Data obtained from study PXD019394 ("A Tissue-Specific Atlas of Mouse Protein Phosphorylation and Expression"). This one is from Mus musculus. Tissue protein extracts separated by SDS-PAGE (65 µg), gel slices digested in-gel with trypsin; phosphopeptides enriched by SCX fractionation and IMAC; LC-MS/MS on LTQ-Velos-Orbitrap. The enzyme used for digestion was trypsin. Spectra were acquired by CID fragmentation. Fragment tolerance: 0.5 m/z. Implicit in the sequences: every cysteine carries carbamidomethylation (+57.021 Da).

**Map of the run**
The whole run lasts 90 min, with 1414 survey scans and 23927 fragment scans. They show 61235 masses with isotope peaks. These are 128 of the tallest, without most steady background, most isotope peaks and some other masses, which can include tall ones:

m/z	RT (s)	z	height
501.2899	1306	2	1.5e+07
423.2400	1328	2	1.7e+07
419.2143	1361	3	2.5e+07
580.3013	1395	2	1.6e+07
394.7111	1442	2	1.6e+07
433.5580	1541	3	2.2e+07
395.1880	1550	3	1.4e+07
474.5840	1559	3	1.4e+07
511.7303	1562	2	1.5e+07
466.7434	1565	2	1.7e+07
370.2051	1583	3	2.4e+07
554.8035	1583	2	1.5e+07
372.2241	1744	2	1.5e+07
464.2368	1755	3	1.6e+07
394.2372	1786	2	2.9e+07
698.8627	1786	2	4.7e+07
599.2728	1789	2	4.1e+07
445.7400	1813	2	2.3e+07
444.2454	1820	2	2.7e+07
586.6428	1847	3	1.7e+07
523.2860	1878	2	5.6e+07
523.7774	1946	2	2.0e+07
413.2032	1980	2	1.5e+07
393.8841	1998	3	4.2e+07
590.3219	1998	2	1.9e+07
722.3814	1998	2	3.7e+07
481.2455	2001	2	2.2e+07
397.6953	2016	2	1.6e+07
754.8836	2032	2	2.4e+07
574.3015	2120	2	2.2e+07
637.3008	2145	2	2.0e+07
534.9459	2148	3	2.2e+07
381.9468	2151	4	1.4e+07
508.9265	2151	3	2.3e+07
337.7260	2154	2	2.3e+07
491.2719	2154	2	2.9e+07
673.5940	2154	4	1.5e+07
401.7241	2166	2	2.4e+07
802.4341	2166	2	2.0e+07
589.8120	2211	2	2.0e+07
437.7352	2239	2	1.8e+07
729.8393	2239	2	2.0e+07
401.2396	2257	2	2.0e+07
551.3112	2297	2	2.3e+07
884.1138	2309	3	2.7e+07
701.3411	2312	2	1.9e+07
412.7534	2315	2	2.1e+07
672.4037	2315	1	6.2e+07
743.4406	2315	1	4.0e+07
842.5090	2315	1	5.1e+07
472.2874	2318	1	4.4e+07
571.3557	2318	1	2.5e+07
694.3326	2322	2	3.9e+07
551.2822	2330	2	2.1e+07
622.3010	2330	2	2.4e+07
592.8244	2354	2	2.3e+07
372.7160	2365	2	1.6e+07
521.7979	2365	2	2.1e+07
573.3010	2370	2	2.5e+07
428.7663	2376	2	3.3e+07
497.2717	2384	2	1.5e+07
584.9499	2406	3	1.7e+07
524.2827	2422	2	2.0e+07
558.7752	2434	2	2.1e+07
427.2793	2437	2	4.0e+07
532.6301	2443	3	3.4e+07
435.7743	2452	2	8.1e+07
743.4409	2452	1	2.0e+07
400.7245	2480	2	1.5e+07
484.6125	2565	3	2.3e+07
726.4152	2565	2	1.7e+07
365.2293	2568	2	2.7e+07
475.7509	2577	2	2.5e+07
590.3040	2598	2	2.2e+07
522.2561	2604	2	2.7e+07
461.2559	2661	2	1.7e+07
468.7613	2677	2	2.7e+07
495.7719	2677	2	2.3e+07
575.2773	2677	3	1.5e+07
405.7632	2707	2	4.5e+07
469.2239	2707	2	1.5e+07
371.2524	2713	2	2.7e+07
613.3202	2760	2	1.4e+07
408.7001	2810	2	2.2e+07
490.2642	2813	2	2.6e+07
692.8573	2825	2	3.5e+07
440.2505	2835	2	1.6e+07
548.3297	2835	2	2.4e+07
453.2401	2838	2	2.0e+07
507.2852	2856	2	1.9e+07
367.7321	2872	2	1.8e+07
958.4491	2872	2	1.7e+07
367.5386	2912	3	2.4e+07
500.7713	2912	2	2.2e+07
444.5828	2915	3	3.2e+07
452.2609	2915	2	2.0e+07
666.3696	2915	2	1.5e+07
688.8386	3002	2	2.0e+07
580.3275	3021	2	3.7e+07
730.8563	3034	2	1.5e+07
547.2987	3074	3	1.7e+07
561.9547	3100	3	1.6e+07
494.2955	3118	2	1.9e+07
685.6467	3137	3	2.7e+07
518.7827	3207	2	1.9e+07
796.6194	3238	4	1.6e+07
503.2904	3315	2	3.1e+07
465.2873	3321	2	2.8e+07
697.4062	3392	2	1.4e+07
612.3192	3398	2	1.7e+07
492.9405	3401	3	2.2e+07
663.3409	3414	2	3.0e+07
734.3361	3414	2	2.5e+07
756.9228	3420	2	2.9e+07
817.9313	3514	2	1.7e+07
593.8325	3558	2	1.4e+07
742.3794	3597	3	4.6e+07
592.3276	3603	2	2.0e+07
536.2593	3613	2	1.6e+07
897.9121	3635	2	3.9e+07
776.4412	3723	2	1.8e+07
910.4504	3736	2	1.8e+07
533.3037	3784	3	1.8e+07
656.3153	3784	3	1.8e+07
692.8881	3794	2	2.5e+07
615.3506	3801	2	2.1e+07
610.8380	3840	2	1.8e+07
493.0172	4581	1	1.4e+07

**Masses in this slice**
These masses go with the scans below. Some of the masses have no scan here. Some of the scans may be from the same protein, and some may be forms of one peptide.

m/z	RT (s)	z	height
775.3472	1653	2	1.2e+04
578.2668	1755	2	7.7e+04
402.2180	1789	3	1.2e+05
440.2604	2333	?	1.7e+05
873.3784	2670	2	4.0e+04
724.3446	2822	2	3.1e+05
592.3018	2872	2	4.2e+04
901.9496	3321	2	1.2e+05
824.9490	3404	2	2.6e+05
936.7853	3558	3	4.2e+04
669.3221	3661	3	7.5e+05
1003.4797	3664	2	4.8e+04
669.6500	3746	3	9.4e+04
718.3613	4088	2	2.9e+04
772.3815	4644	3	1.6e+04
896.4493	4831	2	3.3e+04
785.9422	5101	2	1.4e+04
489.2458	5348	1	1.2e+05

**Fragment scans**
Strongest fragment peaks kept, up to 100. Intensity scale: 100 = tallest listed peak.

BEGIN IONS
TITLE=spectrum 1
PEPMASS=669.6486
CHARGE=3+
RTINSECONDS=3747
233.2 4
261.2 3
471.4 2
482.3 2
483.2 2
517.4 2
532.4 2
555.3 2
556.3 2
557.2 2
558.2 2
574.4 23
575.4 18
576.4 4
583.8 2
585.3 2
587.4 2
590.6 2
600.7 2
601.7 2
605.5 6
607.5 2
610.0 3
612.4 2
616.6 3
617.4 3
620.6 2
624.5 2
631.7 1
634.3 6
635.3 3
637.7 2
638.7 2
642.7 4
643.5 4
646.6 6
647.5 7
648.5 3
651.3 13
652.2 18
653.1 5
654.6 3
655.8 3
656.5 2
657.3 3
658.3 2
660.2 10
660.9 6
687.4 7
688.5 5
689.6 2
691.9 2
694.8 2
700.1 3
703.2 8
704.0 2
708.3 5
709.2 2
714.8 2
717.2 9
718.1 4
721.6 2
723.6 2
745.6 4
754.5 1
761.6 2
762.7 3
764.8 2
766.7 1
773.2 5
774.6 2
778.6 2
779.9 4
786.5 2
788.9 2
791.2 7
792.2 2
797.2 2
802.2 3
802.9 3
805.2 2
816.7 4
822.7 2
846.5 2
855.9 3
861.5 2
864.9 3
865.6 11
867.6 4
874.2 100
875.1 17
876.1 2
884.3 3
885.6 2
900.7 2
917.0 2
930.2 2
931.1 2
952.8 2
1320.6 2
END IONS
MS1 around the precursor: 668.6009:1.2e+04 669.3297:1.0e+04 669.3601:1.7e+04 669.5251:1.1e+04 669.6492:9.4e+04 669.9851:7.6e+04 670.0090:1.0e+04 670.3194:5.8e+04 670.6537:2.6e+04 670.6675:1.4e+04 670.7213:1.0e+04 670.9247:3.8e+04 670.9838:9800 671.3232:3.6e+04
Proposed peptide: FINSFGHEN[+0.9840]SWIGLNDR
Match probability: 0.90
Alternatives: FIN[+0.9840]SFGHENSWIGLNDR (0.05)
Assigned peaks (top candidate): 874.2 [y15++] | 574.4 [y5] | 652.2 [b11-H2O++ or b11-NH3++] | 717.2 [b12++] | 687.4 [y6] | 660.9 [b11++] | 233.2 [a2] | 261.2 [b2] | 917.0 [b16++]

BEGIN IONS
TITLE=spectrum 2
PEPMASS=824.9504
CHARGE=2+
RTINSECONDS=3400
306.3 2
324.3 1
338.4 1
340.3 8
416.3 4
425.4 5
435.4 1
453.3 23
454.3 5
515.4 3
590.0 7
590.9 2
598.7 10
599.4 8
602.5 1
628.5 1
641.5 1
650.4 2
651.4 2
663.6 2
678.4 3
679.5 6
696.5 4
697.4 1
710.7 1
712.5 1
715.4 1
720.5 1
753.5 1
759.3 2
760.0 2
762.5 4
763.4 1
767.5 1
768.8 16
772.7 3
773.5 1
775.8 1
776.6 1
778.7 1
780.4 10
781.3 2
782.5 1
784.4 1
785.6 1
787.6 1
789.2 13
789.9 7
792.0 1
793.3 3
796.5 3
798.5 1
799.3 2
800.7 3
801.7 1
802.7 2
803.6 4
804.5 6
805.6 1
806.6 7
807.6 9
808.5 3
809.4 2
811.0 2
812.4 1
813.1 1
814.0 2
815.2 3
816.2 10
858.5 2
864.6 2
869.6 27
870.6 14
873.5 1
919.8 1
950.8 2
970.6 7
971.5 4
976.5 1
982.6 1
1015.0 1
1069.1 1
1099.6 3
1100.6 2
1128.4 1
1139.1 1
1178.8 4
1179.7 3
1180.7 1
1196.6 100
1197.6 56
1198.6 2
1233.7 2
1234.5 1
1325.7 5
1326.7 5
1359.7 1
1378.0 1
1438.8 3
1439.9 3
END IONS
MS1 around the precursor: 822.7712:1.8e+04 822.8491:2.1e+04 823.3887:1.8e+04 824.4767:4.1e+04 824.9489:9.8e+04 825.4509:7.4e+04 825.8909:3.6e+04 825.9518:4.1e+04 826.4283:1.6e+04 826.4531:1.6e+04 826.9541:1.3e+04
Proposed peptide: LPLEPETPGSLVGSPR
Match probability: 0.99
Assigned peaks: 1196.6 [y12] | 1197.6 [y12 13C] | 869.6 [y9] | 453.3 [b4] | 768.8 [y15++] | 870.6 [y9 13C] | 780.4 [b7] | 816.2 [precursor-H2O++] | 598.7 [y12++] | 970.6 [y10] | 679.5 [b6] | 454.3 [b4 13C] | 1325.7 [y13] | 425.4 [a4] | 1326.7 [y13 13C] | 416.3 [y4] | 762.5 [b7-H2O] | 971.5 [y10 13C] | 1178.8 [y12-H2O] | 1439.9 [y14 13C] | 1099.6 [y11] | 515.4 [y5] | 1438.8 [y14] | 1233.7 [b12] | 781.3 [b7 13C] | 306.3 [b3-H2O] | 1100.6 [y11 13C] | 763.4 [b7-H2O 13C] | 1234.5 [b12 13C]

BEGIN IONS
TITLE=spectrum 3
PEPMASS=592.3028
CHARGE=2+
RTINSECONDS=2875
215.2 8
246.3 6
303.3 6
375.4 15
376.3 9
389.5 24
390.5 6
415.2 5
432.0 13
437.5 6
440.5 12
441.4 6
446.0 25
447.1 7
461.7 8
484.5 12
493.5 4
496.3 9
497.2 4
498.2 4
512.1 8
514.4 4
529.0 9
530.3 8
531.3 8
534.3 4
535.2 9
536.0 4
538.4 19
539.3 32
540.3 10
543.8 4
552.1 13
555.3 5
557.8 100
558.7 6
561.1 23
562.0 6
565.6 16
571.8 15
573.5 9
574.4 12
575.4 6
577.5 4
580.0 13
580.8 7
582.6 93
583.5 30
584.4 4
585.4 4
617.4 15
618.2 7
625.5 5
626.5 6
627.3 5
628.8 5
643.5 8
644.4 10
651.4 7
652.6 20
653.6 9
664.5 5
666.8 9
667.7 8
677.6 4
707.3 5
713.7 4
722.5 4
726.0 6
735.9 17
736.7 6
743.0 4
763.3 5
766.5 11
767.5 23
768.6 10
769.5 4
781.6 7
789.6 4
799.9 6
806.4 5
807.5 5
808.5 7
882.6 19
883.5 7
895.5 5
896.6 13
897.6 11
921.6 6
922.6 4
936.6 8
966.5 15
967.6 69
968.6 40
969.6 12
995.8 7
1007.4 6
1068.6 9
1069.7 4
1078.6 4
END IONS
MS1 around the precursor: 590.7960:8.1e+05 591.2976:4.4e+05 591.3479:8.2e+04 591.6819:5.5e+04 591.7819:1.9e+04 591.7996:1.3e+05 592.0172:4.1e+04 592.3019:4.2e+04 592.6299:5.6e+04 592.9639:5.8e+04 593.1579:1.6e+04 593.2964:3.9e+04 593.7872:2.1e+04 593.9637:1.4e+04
Proposed peptide: NTSETLYSLR
Match probability: 0.90
Assigned peaks: 968.6 [y8] | 538.4 [y4] | 375.4 [y3] | 896.6 [b8] | 969.6 [y8 13C] | 651.4 [y5] | 303.3 [b3] | 415.2 [b4-NH3]

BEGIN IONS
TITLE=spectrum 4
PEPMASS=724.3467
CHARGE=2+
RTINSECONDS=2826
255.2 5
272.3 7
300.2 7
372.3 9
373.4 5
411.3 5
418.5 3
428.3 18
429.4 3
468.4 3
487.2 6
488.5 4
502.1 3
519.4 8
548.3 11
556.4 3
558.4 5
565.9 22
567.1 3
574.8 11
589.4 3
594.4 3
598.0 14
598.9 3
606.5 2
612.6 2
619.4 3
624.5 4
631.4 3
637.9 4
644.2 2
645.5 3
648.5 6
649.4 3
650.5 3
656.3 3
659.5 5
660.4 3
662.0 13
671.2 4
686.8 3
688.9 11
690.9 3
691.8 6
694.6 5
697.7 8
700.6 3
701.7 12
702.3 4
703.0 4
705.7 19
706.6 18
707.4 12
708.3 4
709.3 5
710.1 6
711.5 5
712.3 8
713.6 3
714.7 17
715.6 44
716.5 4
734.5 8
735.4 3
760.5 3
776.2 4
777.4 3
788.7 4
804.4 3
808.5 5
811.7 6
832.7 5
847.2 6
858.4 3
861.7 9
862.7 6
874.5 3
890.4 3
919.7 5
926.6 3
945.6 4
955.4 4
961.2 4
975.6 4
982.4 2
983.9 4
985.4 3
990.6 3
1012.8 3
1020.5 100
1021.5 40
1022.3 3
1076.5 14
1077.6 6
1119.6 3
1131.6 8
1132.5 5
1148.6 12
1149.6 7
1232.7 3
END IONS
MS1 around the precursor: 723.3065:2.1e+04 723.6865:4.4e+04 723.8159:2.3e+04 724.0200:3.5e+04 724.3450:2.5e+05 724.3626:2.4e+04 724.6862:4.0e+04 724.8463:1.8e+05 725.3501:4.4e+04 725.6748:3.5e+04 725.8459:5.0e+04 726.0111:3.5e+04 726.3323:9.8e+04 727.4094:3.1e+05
Proposed peptide: WLQPDSYADPQK
Match probability: 0.85
Assigned peaks: 1020.5 [y9] | 715.6 [precursor-H2O++] | 1021.5 [y9 13C] | 565.9 [y10-H2O++] | 428.3 [b3] | 1076.5 [b9] | 1148.6 [y10] | 574.8 [y10++] | 372.3 [y3] | 1131.6 [y10-NH3] | 300.2 [b2] | 272.3 [a2] | 1149.6 [y10 13C] | 487.2 [y4] | 1077.6 [b9 13C] | 558.4 [y5] | 1132.5 [y10-NH3 13C] | 709.3 [b6-H2O] | 808.5 [y7] | 411.3 [b3-NH3] | 890.4 [b7] | 429.4 [b3 13C]

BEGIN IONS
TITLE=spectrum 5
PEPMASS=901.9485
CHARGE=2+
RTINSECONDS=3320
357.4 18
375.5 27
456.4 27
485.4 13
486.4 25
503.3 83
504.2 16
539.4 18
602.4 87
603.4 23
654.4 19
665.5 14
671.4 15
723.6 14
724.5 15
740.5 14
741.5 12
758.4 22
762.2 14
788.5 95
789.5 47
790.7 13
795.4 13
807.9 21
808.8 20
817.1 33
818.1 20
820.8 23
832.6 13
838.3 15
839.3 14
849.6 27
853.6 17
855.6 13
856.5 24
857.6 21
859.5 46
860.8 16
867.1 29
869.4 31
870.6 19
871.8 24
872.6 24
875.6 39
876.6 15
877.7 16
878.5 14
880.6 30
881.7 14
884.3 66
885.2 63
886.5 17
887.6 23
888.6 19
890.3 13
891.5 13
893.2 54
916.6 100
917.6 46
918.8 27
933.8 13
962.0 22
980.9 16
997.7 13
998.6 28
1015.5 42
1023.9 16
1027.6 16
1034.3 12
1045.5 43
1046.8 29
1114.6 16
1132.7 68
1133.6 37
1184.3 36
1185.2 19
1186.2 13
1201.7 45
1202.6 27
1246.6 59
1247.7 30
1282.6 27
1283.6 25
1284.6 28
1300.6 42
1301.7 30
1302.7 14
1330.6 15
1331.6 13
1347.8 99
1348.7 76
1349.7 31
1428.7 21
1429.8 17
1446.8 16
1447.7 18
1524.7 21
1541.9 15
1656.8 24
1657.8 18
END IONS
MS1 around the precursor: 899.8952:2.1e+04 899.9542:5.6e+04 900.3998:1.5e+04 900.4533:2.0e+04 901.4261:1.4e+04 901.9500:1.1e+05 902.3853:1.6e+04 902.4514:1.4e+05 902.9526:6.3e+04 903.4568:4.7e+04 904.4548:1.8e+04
Proposed peptide: AVGEVTNSEGAWVQLDK
Match probability: 0.99
Assigned peaks: 916.6 [y8] | 1347.8 [y12] | 788.5 [y6] | 602.4 [y5] | 503.3 [y4] | 1348.7 [y12 13C] | 1132.7 [y10] | 1246.6 [y11] | 893.2 [precursor-H2O++] | 789.5 [y6 13C] | 917.6 [y8 13C] | 859.5 [y7] | 1201.7 [b12] | 1045.5 [y9] | 1015.5 [b11] | 1300.6 [b13] | 1133.6 [y10 13C] | 817.1 [y15++] | 1247.7 [y11 13C] | 1301.7 [b13 13C] | 998.6 [b11-NH3] | 1202.6 [b12 13C] | 375.5 [y3] | 1282.6 [b13-H2O] | 456.4 [b5] | 486.4 [y4-NH3] | 1656.8 [b16] | 603.4 [y5 13C] | 887.6 [b9] | 758.4 [b8] | 1428.7 [b14] | 1524.7 [b15-NH3] | 654.4 [b7-NH3] | 1657.8 [b16 13C] | 357.4 [b4 or y3-H2O] | 539.4 [b6-H2O] | 1447.7 [y13 13C] | 1429.8 [b14 13C] | 504.2 [y4 13C] | 1027.6 [y9-H2O] | 1446.8 [y13] | 1114.6 [y10-H2O] | 671.4 [b7] | 1541.9 [b15] | 485.4 [y4-H2O]

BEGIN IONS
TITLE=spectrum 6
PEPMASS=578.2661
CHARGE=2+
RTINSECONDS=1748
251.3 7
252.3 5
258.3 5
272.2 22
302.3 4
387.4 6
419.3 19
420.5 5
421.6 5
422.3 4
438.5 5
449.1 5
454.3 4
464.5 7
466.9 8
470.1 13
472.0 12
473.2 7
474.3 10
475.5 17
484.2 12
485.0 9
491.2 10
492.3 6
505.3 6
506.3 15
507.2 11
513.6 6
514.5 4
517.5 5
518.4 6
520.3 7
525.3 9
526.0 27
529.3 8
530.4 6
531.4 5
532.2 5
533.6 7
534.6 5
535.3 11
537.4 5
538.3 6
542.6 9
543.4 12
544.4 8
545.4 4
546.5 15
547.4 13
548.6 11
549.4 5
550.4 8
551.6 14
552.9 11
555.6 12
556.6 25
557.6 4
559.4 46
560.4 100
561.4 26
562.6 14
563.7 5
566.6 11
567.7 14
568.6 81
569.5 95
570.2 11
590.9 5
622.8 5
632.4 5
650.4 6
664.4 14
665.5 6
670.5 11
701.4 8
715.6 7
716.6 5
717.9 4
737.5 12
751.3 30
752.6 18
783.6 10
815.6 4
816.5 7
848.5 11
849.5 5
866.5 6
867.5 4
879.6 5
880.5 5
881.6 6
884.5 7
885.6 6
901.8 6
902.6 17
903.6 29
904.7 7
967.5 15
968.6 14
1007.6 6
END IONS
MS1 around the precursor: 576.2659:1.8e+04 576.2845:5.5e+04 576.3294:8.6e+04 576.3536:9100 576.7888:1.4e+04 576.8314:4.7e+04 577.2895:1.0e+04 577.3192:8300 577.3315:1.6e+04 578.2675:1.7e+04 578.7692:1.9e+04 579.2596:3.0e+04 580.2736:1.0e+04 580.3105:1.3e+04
Proposed peptide: STSESSASFPR
Match probability: 0.99
Assigned peaks: 569.5 [precursor-H2O++] | 559.4 [y5-H2O] | 751.3 [y7] | 272.2 [y2] | 419.3 [y3] | 967.5 [y9] | 506.3 [y4] | 664.4 [y6] | 737.5 [b8] | 474.3 [b5-H2O] | 884.5 [b9] | 650.4 [b7] | 866.5 [b9-H2O] | 665.5 [y6 13C] | 492.3 [b5] | 420.5 [y3 13C] | 867.5 [b9-H2O 13C]

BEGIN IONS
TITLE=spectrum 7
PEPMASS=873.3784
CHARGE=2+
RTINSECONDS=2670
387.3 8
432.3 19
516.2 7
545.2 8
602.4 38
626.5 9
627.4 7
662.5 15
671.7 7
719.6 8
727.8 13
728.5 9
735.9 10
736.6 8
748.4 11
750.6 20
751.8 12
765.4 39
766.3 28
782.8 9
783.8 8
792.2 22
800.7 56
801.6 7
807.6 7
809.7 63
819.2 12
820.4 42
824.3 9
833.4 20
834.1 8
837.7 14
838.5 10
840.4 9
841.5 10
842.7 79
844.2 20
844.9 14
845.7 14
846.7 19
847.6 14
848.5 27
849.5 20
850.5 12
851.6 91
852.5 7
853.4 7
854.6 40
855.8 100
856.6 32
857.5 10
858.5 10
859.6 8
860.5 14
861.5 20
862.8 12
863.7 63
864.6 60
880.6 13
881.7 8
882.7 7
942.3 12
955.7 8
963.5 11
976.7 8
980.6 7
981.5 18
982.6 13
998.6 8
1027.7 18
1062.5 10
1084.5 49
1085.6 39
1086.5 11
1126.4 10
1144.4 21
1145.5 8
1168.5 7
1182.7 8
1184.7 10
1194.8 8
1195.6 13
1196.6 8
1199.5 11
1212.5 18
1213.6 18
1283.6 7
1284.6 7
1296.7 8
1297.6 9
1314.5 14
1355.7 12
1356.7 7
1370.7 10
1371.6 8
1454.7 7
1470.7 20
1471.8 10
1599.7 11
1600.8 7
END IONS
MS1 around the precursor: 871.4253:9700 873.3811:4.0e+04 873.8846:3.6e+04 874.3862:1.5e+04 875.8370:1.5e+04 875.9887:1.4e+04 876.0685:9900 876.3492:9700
Proposed peptide: GASCSAQGFDYGLGNNK
Match probability: 0.99
Assigned peaks: 809.7 [y15++] | 1084.5 [y10] | 1085.6 [y10 13C] | 765.4 [y7] | 602.4 [y6] | 848.5 [b9-H2O] | 1144.4 [b11] | 432.3 [y4] | 1027.7 [y9] | 981.5 [b10] | 1212.5 [y11] | 662.5 [b7] | 844.9 [y16++] | 1314.5 [b13] | 1195.6 [y11-NH3] | 880.6 [y8] | 982.6 [b10 13C] | 1599.7 [b16] | 963.5 [b10-H2O] | 748.4 [y7-NH3] | 1370.7 [y13] | 1126.4 [b11-H2O] | 1297.6 [b13-NH3] | 1196.6 [y11-NH3 13C] | 545.2 [y5] | 881.7 [y8 13C] | 1145.5 [b11 13C] | 1283.6 [y12] | 1284.6 [y12 13C] | 516.2 [b6-H2O]

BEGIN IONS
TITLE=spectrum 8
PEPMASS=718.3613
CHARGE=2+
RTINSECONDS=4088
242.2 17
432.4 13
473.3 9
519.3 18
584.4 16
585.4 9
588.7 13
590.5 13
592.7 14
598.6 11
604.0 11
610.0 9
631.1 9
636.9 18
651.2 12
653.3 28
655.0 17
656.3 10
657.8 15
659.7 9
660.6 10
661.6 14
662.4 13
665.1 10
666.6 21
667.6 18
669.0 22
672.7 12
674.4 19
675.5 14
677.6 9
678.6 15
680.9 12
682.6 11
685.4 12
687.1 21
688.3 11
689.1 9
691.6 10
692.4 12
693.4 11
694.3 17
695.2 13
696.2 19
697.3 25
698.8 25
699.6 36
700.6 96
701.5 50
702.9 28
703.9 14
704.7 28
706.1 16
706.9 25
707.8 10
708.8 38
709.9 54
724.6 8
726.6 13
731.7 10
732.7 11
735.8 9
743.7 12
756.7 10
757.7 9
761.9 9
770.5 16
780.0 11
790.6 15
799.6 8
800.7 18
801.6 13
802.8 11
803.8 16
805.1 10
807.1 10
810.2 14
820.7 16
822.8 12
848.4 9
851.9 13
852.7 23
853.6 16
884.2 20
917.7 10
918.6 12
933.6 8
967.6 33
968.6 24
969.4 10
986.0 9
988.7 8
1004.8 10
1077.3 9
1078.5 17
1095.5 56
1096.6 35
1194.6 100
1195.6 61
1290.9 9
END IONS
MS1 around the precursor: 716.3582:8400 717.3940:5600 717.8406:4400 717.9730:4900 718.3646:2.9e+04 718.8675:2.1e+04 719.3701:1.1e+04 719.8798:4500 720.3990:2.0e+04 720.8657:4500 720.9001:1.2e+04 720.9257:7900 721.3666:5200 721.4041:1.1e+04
Proposed peptide: IQVQDWFSN[+0.9840]GIK
Match probability: 0.95
Assigned peaks: 1194.6 [y10] | 1195.6 [y10 13C] | 1095.5 [y9] | 1096.6 [y9 13C] | 967.6 [y8] | 968.6 [y8 13C] | 852.7 [y7] | 666.6 [y6] | 519.3 [y5] | 242.2 [b2] | 853.6 [y7 13C] | 584.4 [b5] | 770.5 [b6] | 432.4 [y4]

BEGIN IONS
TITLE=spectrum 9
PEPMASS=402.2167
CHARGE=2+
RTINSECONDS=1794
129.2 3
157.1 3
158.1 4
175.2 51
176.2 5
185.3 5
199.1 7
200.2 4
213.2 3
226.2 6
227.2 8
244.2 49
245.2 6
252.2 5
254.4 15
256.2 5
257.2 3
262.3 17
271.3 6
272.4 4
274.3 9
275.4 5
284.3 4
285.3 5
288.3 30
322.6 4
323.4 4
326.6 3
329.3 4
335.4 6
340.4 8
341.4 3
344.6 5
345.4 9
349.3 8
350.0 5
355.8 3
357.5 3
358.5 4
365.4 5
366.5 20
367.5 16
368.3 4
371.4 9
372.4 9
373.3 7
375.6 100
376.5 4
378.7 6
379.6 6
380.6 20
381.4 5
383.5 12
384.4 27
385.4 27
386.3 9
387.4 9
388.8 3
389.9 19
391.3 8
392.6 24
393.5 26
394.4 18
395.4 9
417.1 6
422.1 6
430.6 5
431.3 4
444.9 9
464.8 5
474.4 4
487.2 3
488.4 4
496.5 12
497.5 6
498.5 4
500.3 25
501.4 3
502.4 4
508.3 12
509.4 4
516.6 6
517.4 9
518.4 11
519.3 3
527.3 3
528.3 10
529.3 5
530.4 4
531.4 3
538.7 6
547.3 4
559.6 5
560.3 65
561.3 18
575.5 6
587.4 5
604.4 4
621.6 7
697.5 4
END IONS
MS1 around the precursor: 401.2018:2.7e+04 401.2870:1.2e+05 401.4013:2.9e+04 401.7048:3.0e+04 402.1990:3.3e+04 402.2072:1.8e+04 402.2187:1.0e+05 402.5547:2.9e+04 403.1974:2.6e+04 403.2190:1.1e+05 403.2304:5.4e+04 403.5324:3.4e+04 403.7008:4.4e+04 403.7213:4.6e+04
Proposed peptide: no reliable match

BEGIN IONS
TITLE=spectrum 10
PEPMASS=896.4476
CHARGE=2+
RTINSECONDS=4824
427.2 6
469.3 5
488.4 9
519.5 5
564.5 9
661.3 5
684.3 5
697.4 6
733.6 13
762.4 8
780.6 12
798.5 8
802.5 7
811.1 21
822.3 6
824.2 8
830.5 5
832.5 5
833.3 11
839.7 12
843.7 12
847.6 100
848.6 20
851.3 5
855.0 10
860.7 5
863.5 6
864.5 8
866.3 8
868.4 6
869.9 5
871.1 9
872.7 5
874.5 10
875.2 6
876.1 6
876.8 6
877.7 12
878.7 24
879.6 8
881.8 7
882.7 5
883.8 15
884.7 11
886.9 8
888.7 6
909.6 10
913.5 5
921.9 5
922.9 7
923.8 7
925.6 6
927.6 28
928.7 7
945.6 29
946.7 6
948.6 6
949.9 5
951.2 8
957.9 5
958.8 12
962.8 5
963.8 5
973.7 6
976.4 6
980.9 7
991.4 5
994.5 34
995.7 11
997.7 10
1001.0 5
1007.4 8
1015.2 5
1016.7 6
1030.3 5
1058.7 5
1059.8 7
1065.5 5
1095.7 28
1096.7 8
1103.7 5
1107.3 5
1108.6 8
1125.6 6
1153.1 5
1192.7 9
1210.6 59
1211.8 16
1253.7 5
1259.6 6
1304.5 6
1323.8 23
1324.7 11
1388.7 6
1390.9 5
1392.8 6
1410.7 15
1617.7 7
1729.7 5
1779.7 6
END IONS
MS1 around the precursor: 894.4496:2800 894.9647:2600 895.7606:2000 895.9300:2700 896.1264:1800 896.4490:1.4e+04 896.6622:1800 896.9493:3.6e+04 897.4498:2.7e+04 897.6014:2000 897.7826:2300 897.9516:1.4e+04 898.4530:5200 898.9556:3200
Proposed peptide: GGGPLSLDTFPFDEALR
Match probability: 0.99
Assigned peaks: 847.6 [y7] | 1210.6 [y10] | 994.5 [y8] | 945.6 [b10] | 1095.7 [y9] | 927.6 [b10-H2O] | 1323.8 [y11] | 811.1 [y14++] | 848.6 [y7 13C] | 1211.8 [y10 13C] | 1410.7 [y12] | 839.7 [y15++] | 780.6 [b9-H2O] | 1324.7 [y11 13C] | 995.7 [y8 13C] | 1192.7 [y10-H2O] | 488.4 [y4] | 564.5 [b7-H2O] | 798.5 [b9] | 1096.7 [y9 13C] | 928.7 [b10-H2O 13C] | 1392.8 [y12-H2O] | 946.7 [b10 13C] | 469.3 [b6]

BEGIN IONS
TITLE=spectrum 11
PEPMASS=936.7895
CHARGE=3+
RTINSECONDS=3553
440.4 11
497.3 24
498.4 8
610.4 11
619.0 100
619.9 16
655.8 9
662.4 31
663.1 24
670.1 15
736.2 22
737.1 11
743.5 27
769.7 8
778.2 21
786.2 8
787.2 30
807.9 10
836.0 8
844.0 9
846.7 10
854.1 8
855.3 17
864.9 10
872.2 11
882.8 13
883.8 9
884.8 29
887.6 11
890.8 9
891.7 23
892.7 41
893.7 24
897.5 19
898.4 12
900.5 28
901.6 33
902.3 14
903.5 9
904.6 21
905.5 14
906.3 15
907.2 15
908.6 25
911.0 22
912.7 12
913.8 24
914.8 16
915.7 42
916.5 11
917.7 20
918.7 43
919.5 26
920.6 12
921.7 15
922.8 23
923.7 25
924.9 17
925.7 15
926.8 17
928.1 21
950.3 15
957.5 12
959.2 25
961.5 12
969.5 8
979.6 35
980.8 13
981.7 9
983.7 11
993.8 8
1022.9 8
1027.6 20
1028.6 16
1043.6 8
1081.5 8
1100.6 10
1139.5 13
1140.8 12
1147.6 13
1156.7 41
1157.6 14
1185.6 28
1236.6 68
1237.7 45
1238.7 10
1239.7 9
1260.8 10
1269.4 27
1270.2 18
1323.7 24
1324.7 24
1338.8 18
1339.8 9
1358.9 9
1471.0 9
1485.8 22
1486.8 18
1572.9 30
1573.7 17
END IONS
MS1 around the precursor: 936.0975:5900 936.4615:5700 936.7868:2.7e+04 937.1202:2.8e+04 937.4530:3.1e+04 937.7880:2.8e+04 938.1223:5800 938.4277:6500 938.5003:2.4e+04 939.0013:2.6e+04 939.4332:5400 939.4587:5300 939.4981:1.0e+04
Proposed peptide: VFEQHLGSEPDVFSPCSPGQLGPAPR
Match probability: 0.99
Assigned peaks: 619.0 [y12++] | 1236.6 [y12] | 1237.7 [y12 13C] | 915.7 [b16++] | 1156.7 [b21++] | 892.7 [y9] | 979.6 [y10] | 662.4 [y13++] | 787.2 [b14++] | 1572.9 [b14] | 743.5 [b13++] | 1269.4 [b24++] | 959.2 [b17++] | 497.3 [y5] | 893.7 [y9 13C] | 1324.7 [y13 13C] | 1323.7 [y13] | 891.7 [y17++] | 1485.8 [b13] | 736.2 [y14++] | 1486.8 [b13 13C] | 1573.7 [b14 13C] | 670.1 [b12++] | 1139.5 [y11] | 980.8 [y10 13C] | 610.4 [y6] | 440.4 [y4] | 498.4 [y5 13C]

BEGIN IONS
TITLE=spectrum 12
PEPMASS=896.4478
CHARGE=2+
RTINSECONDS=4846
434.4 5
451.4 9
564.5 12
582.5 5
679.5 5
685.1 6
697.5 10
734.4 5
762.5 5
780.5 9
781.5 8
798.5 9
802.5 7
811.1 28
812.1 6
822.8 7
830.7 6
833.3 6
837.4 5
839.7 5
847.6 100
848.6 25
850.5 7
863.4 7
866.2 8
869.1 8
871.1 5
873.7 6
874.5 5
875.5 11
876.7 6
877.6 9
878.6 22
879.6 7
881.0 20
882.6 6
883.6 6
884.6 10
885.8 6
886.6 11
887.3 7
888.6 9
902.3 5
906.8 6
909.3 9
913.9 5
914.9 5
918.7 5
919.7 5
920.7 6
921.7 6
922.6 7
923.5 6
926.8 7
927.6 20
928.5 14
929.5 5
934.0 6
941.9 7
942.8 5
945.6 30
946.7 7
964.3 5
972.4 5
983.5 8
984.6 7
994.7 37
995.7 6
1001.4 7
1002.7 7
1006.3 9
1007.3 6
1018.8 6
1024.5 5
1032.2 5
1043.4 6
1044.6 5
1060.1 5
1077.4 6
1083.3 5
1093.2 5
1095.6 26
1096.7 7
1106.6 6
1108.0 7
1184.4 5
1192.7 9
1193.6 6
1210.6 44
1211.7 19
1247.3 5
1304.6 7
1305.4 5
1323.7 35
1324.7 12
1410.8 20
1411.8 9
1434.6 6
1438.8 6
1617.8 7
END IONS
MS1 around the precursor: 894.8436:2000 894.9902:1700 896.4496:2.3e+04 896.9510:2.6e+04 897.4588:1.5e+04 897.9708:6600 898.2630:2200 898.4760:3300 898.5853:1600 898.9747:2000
Same precursor as scan 10 and at about the same time. Shared peaks include scan 10's b10, y7, y8, y9, y10, y11, y12 and y14++.
Proposed peptide: GGGPLSLDTFPFDEALR
Match probability: 0.99
Assigned peaks: 847.6 [y7] | 1210.6 [y10] | 994.7 [y8] | 1323.7 [y11] | 945.6 [b10] | 811.1 [y14++] | 1095.6 [y9] | 848.6 [y7 13C] | 1410.8 [y12] | 927.6 [b10-H2O] | 1211.7 [y10 13C] | 928.5 [b10-H2O 13C] | 1324.7 [y11 13C] | 564.5 [b7-H2O] | 697.5 [b8] | 798.5 [b9] | 1192.7 [y10-H2O] | 451.4 [b6-H2O] | 780.5 [b9-H2O] | 1411.8 [y12 13C] | 1096.7 [y9 13C] | 1617.8 [b16] | 946.7 [b10 13C] | 995.7 [y8 13C] | 679.5 [b8-H2O] | 762.5 [y13++] | 582.5 [b7] | 1024.5 [b11-H2O]

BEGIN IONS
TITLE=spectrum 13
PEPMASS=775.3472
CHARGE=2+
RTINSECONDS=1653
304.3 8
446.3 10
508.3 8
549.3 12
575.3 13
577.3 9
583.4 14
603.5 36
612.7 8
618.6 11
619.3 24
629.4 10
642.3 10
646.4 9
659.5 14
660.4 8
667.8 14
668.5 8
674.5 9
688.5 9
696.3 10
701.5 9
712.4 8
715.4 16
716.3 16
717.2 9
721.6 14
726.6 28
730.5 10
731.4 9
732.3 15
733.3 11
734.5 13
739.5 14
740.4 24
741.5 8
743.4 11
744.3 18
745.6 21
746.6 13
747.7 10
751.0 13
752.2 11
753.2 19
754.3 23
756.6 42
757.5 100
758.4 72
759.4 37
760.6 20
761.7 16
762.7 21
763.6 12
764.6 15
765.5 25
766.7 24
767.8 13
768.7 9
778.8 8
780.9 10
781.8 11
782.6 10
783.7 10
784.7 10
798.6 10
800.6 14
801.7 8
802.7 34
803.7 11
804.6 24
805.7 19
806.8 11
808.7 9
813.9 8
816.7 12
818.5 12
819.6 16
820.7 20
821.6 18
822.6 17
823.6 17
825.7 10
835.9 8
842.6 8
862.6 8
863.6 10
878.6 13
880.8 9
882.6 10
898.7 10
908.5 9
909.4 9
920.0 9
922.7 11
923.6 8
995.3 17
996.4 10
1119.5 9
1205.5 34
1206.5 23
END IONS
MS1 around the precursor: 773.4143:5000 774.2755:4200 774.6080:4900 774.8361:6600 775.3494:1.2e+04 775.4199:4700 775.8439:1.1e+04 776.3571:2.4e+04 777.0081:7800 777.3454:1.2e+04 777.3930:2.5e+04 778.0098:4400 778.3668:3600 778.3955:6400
Proposed peptide: SQEPISSEDSM[+15.9949]APR
Match probability: 0.40
Assigned peaks: 603.5 [y11++] | 1205.5 [y11] | 1206.5 [y11 13C] | 995.3 [y9] | 996.4 [y9 13C] | 642.3 [b6] | 908.5 [y8] | 577.3 [y5] | 712.4 [b7-NH3]

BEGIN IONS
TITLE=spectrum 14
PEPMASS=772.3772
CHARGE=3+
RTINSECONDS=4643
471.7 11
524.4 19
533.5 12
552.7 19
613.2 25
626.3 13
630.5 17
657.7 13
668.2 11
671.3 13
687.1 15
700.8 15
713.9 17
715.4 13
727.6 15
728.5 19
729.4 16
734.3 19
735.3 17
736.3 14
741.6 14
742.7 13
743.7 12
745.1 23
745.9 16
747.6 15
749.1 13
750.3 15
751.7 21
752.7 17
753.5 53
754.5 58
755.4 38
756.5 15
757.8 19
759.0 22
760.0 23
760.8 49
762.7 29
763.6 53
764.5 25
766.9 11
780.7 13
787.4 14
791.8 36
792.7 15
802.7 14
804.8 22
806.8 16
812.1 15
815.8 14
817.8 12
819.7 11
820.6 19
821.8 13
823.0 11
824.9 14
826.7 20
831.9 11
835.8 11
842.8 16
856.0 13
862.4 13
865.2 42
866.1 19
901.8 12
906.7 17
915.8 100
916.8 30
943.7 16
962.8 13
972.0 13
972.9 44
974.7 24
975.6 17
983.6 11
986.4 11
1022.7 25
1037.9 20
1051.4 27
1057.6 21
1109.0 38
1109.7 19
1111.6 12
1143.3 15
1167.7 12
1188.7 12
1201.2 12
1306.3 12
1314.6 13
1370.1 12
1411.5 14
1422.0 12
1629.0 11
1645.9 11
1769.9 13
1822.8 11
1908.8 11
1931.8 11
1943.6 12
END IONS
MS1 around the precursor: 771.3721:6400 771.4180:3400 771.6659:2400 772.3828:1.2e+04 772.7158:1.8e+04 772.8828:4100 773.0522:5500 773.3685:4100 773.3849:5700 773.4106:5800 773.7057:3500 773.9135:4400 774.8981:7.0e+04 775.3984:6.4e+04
Proposed peptide: VN[+0.9840]GTITFIDEIHNDDGVWLR
Match probability: 0.25
Alternatives: VNGTITFIDEIHN[+0.9840]DDGVWLR (0.10)
Assigned peaks (top candidate): 915.8 [y15++] | 865.2 [y14++] | 1109.0 [y19++] | 791.8 [y13++] | 1022.7 [y17++] | 974.7 [y8] | 734.3 [b7] | 728.5 [b13++ or y6-NH3] | 630.5 [y5] | 975.6 [y8 13C] | 972.0 [y16++] | 671.3 [b12++] | 1111.6 [y9]

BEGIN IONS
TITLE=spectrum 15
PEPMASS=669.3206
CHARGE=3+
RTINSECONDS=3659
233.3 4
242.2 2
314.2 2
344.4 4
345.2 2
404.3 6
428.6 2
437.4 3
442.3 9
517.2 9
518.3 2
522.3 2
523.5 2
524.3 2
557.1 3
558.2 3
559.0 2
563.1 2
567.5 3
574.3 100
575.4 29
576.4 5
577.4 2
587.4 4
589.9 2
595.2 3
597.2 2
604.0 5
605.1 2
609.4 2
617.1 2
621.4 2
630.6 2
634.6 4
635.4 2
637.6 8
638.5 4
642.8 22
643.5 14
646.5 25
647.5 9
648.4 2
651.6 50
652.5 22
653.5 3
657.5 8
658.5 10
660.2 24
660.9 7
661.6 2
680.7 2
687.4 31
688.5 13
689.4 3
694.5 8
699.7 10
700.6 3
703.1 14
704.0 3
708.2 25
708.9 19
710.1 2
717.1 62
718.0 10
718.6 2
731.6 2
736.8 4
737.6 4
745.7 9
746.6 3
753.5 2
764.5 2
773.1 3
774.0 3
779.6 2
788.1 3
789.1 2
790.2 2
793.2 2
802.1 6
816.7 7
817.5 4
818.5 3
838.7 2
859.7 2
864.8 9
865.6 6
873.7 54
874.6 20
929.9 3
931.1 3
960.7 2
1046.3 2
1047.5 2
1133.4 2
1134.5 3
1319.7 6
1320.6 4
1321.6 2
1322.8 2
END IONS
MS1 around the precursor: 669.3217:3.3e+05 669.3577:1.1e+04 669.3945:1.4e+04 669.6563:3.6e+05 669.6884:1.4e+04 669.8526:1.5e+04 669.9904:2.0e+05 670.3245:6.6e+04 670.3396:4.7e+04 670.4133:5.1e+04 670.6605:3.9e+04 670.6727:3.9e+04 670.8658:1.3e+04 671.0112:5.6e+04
Against scan 1, this peptide measures about 0.98 Da lighter. Recurring here: scan 1's b12++, y5 and y6.
Proposed peptide: FINSFGHENSWIGLNDR
Match probability: 0.99
Assigned peaks: 574.3 [y5] | 717.1 [b12++] | 873.7 [y15++ or y7] | 651.6 [b11-H2O++] | 687.4 [y6] | 575.4 [y5 13C] | 708.2 [b12-H2O++ or b12-NH3++] | 660.2 [b11++] | 688.5 [y6 13C] | 699.7 [y12++] | 517.2 [y4] | 745.7 [b13++] | 864.8 [y15-H2O++ or y15-NH3++] | 404.3 [y3] | 1319.7 [b11] | 802.1 [b14++] | 1320.6 [b11 13C] | 233.3 [a2] | 567.5 [b10++] | 773.1 [y13++] | 929.9 [y16++] | 518.3 [y4 13C]

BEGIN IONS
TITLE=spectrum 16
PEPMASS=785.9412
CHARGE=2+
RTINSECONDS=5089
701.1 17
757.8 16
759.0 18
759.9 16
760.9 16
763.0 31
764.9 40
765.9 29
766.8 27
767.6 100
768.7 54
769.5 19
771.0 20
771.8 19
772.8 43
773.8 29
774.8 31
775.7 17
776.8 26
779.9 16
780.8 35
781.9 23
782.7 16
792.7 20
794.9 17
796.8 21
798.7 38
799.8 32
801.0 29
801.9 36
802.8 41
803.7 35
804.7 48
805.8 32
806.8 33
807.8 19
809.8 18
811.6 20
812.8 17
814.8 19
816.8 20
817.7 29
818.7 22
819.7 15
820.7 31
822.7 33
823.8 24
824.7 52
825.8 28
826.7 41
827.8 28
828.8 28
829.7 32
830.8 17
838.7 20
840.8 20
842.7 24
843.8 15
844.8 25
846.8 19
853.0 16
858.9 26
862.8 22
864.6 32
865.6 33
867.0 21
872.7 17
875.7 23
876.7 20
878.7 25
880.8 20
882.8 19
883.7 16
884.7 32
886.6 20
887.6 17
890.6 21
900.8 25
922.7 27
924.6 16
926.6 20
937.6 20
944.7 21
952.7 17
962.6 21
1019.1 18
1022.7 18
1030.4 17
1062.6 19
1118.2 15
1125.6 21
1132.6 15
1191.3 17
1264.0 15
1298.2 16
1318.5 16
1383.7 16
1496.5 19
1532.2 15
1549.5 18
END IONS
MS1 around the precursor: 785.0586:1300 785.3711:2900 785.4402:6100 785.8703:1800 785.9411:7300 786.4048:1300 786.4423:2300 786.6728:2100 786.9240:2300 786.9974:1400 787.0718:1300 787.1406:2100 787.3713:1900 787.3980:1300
Proposed peptide: unassigned

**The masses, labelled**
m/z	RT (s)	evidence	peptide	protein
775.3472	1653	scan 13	SQEPISSEDSM[+15.9949]APR (only a guess)	a variant or close relative of Szt2, if the peptide is right
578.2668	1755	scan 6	STSESSASFPR	Szt2
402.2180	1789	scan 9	unknown	-
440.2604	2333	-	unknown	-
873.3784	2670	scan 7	GASCSAQGFDYGLGNNK	Mycbp2
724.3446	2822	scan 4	WLQPDSYADPQK	Mycbp2
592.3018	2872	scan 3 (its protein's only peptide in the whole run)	NTSETLYSLR	Kifc3 (rests on one peptide)
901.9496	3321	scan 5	AVGEVTNSEGAWVQLDK	Mycbp2
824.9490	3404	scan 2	LPLEPETPGSLVGSPR	Szt2
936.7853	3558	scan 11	VFEQHLGSEPDVFSPCSPGQLGPAPR	Szt2
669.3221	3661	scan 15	FINSFGHENSWIGLNDR	Ncan
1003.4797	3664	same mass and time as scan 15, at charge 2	FINSFGHENSWIGLNDR	Ncan
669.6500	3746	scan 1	FINSFGHEN[+0.9840]SWIGLNDR (site uncertain)	Ncan
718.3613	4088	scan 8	IQVQDWFSN[+0.9840]GIK	Mycbp2
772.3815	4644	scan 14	VN[+0.9840]GTITFIDEIHNDDGVWLR (only a guess)	Mycbp2, if the peptide is right
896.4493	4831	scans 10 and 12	GGGPLSLDTFPFDEALR	Szt2
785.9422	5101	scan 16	unknown	-
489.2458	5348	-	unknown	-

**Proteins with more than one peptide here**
- Scans 2, 6, 10, 11 and 12: 4 peptides of KICSTOR complex protein SZT2 (Szt2, A2A9C3). These scans cover residues 1639-1649, 2575-2600, 2752-2768 and 3217-3232 of its 3431 residues. Scan 13 may belong here too.
- Scans 4, 5, 7 and 8: 4 peptides of E3 ubiquitin-protein ligase MYCBP2 (Mycbp2, Q7TPH6). These scans cover residues 335-346, 2255-2266, 2645-2661 and 2717-2733 of its 4749 residues. Scan 14 may belong here too.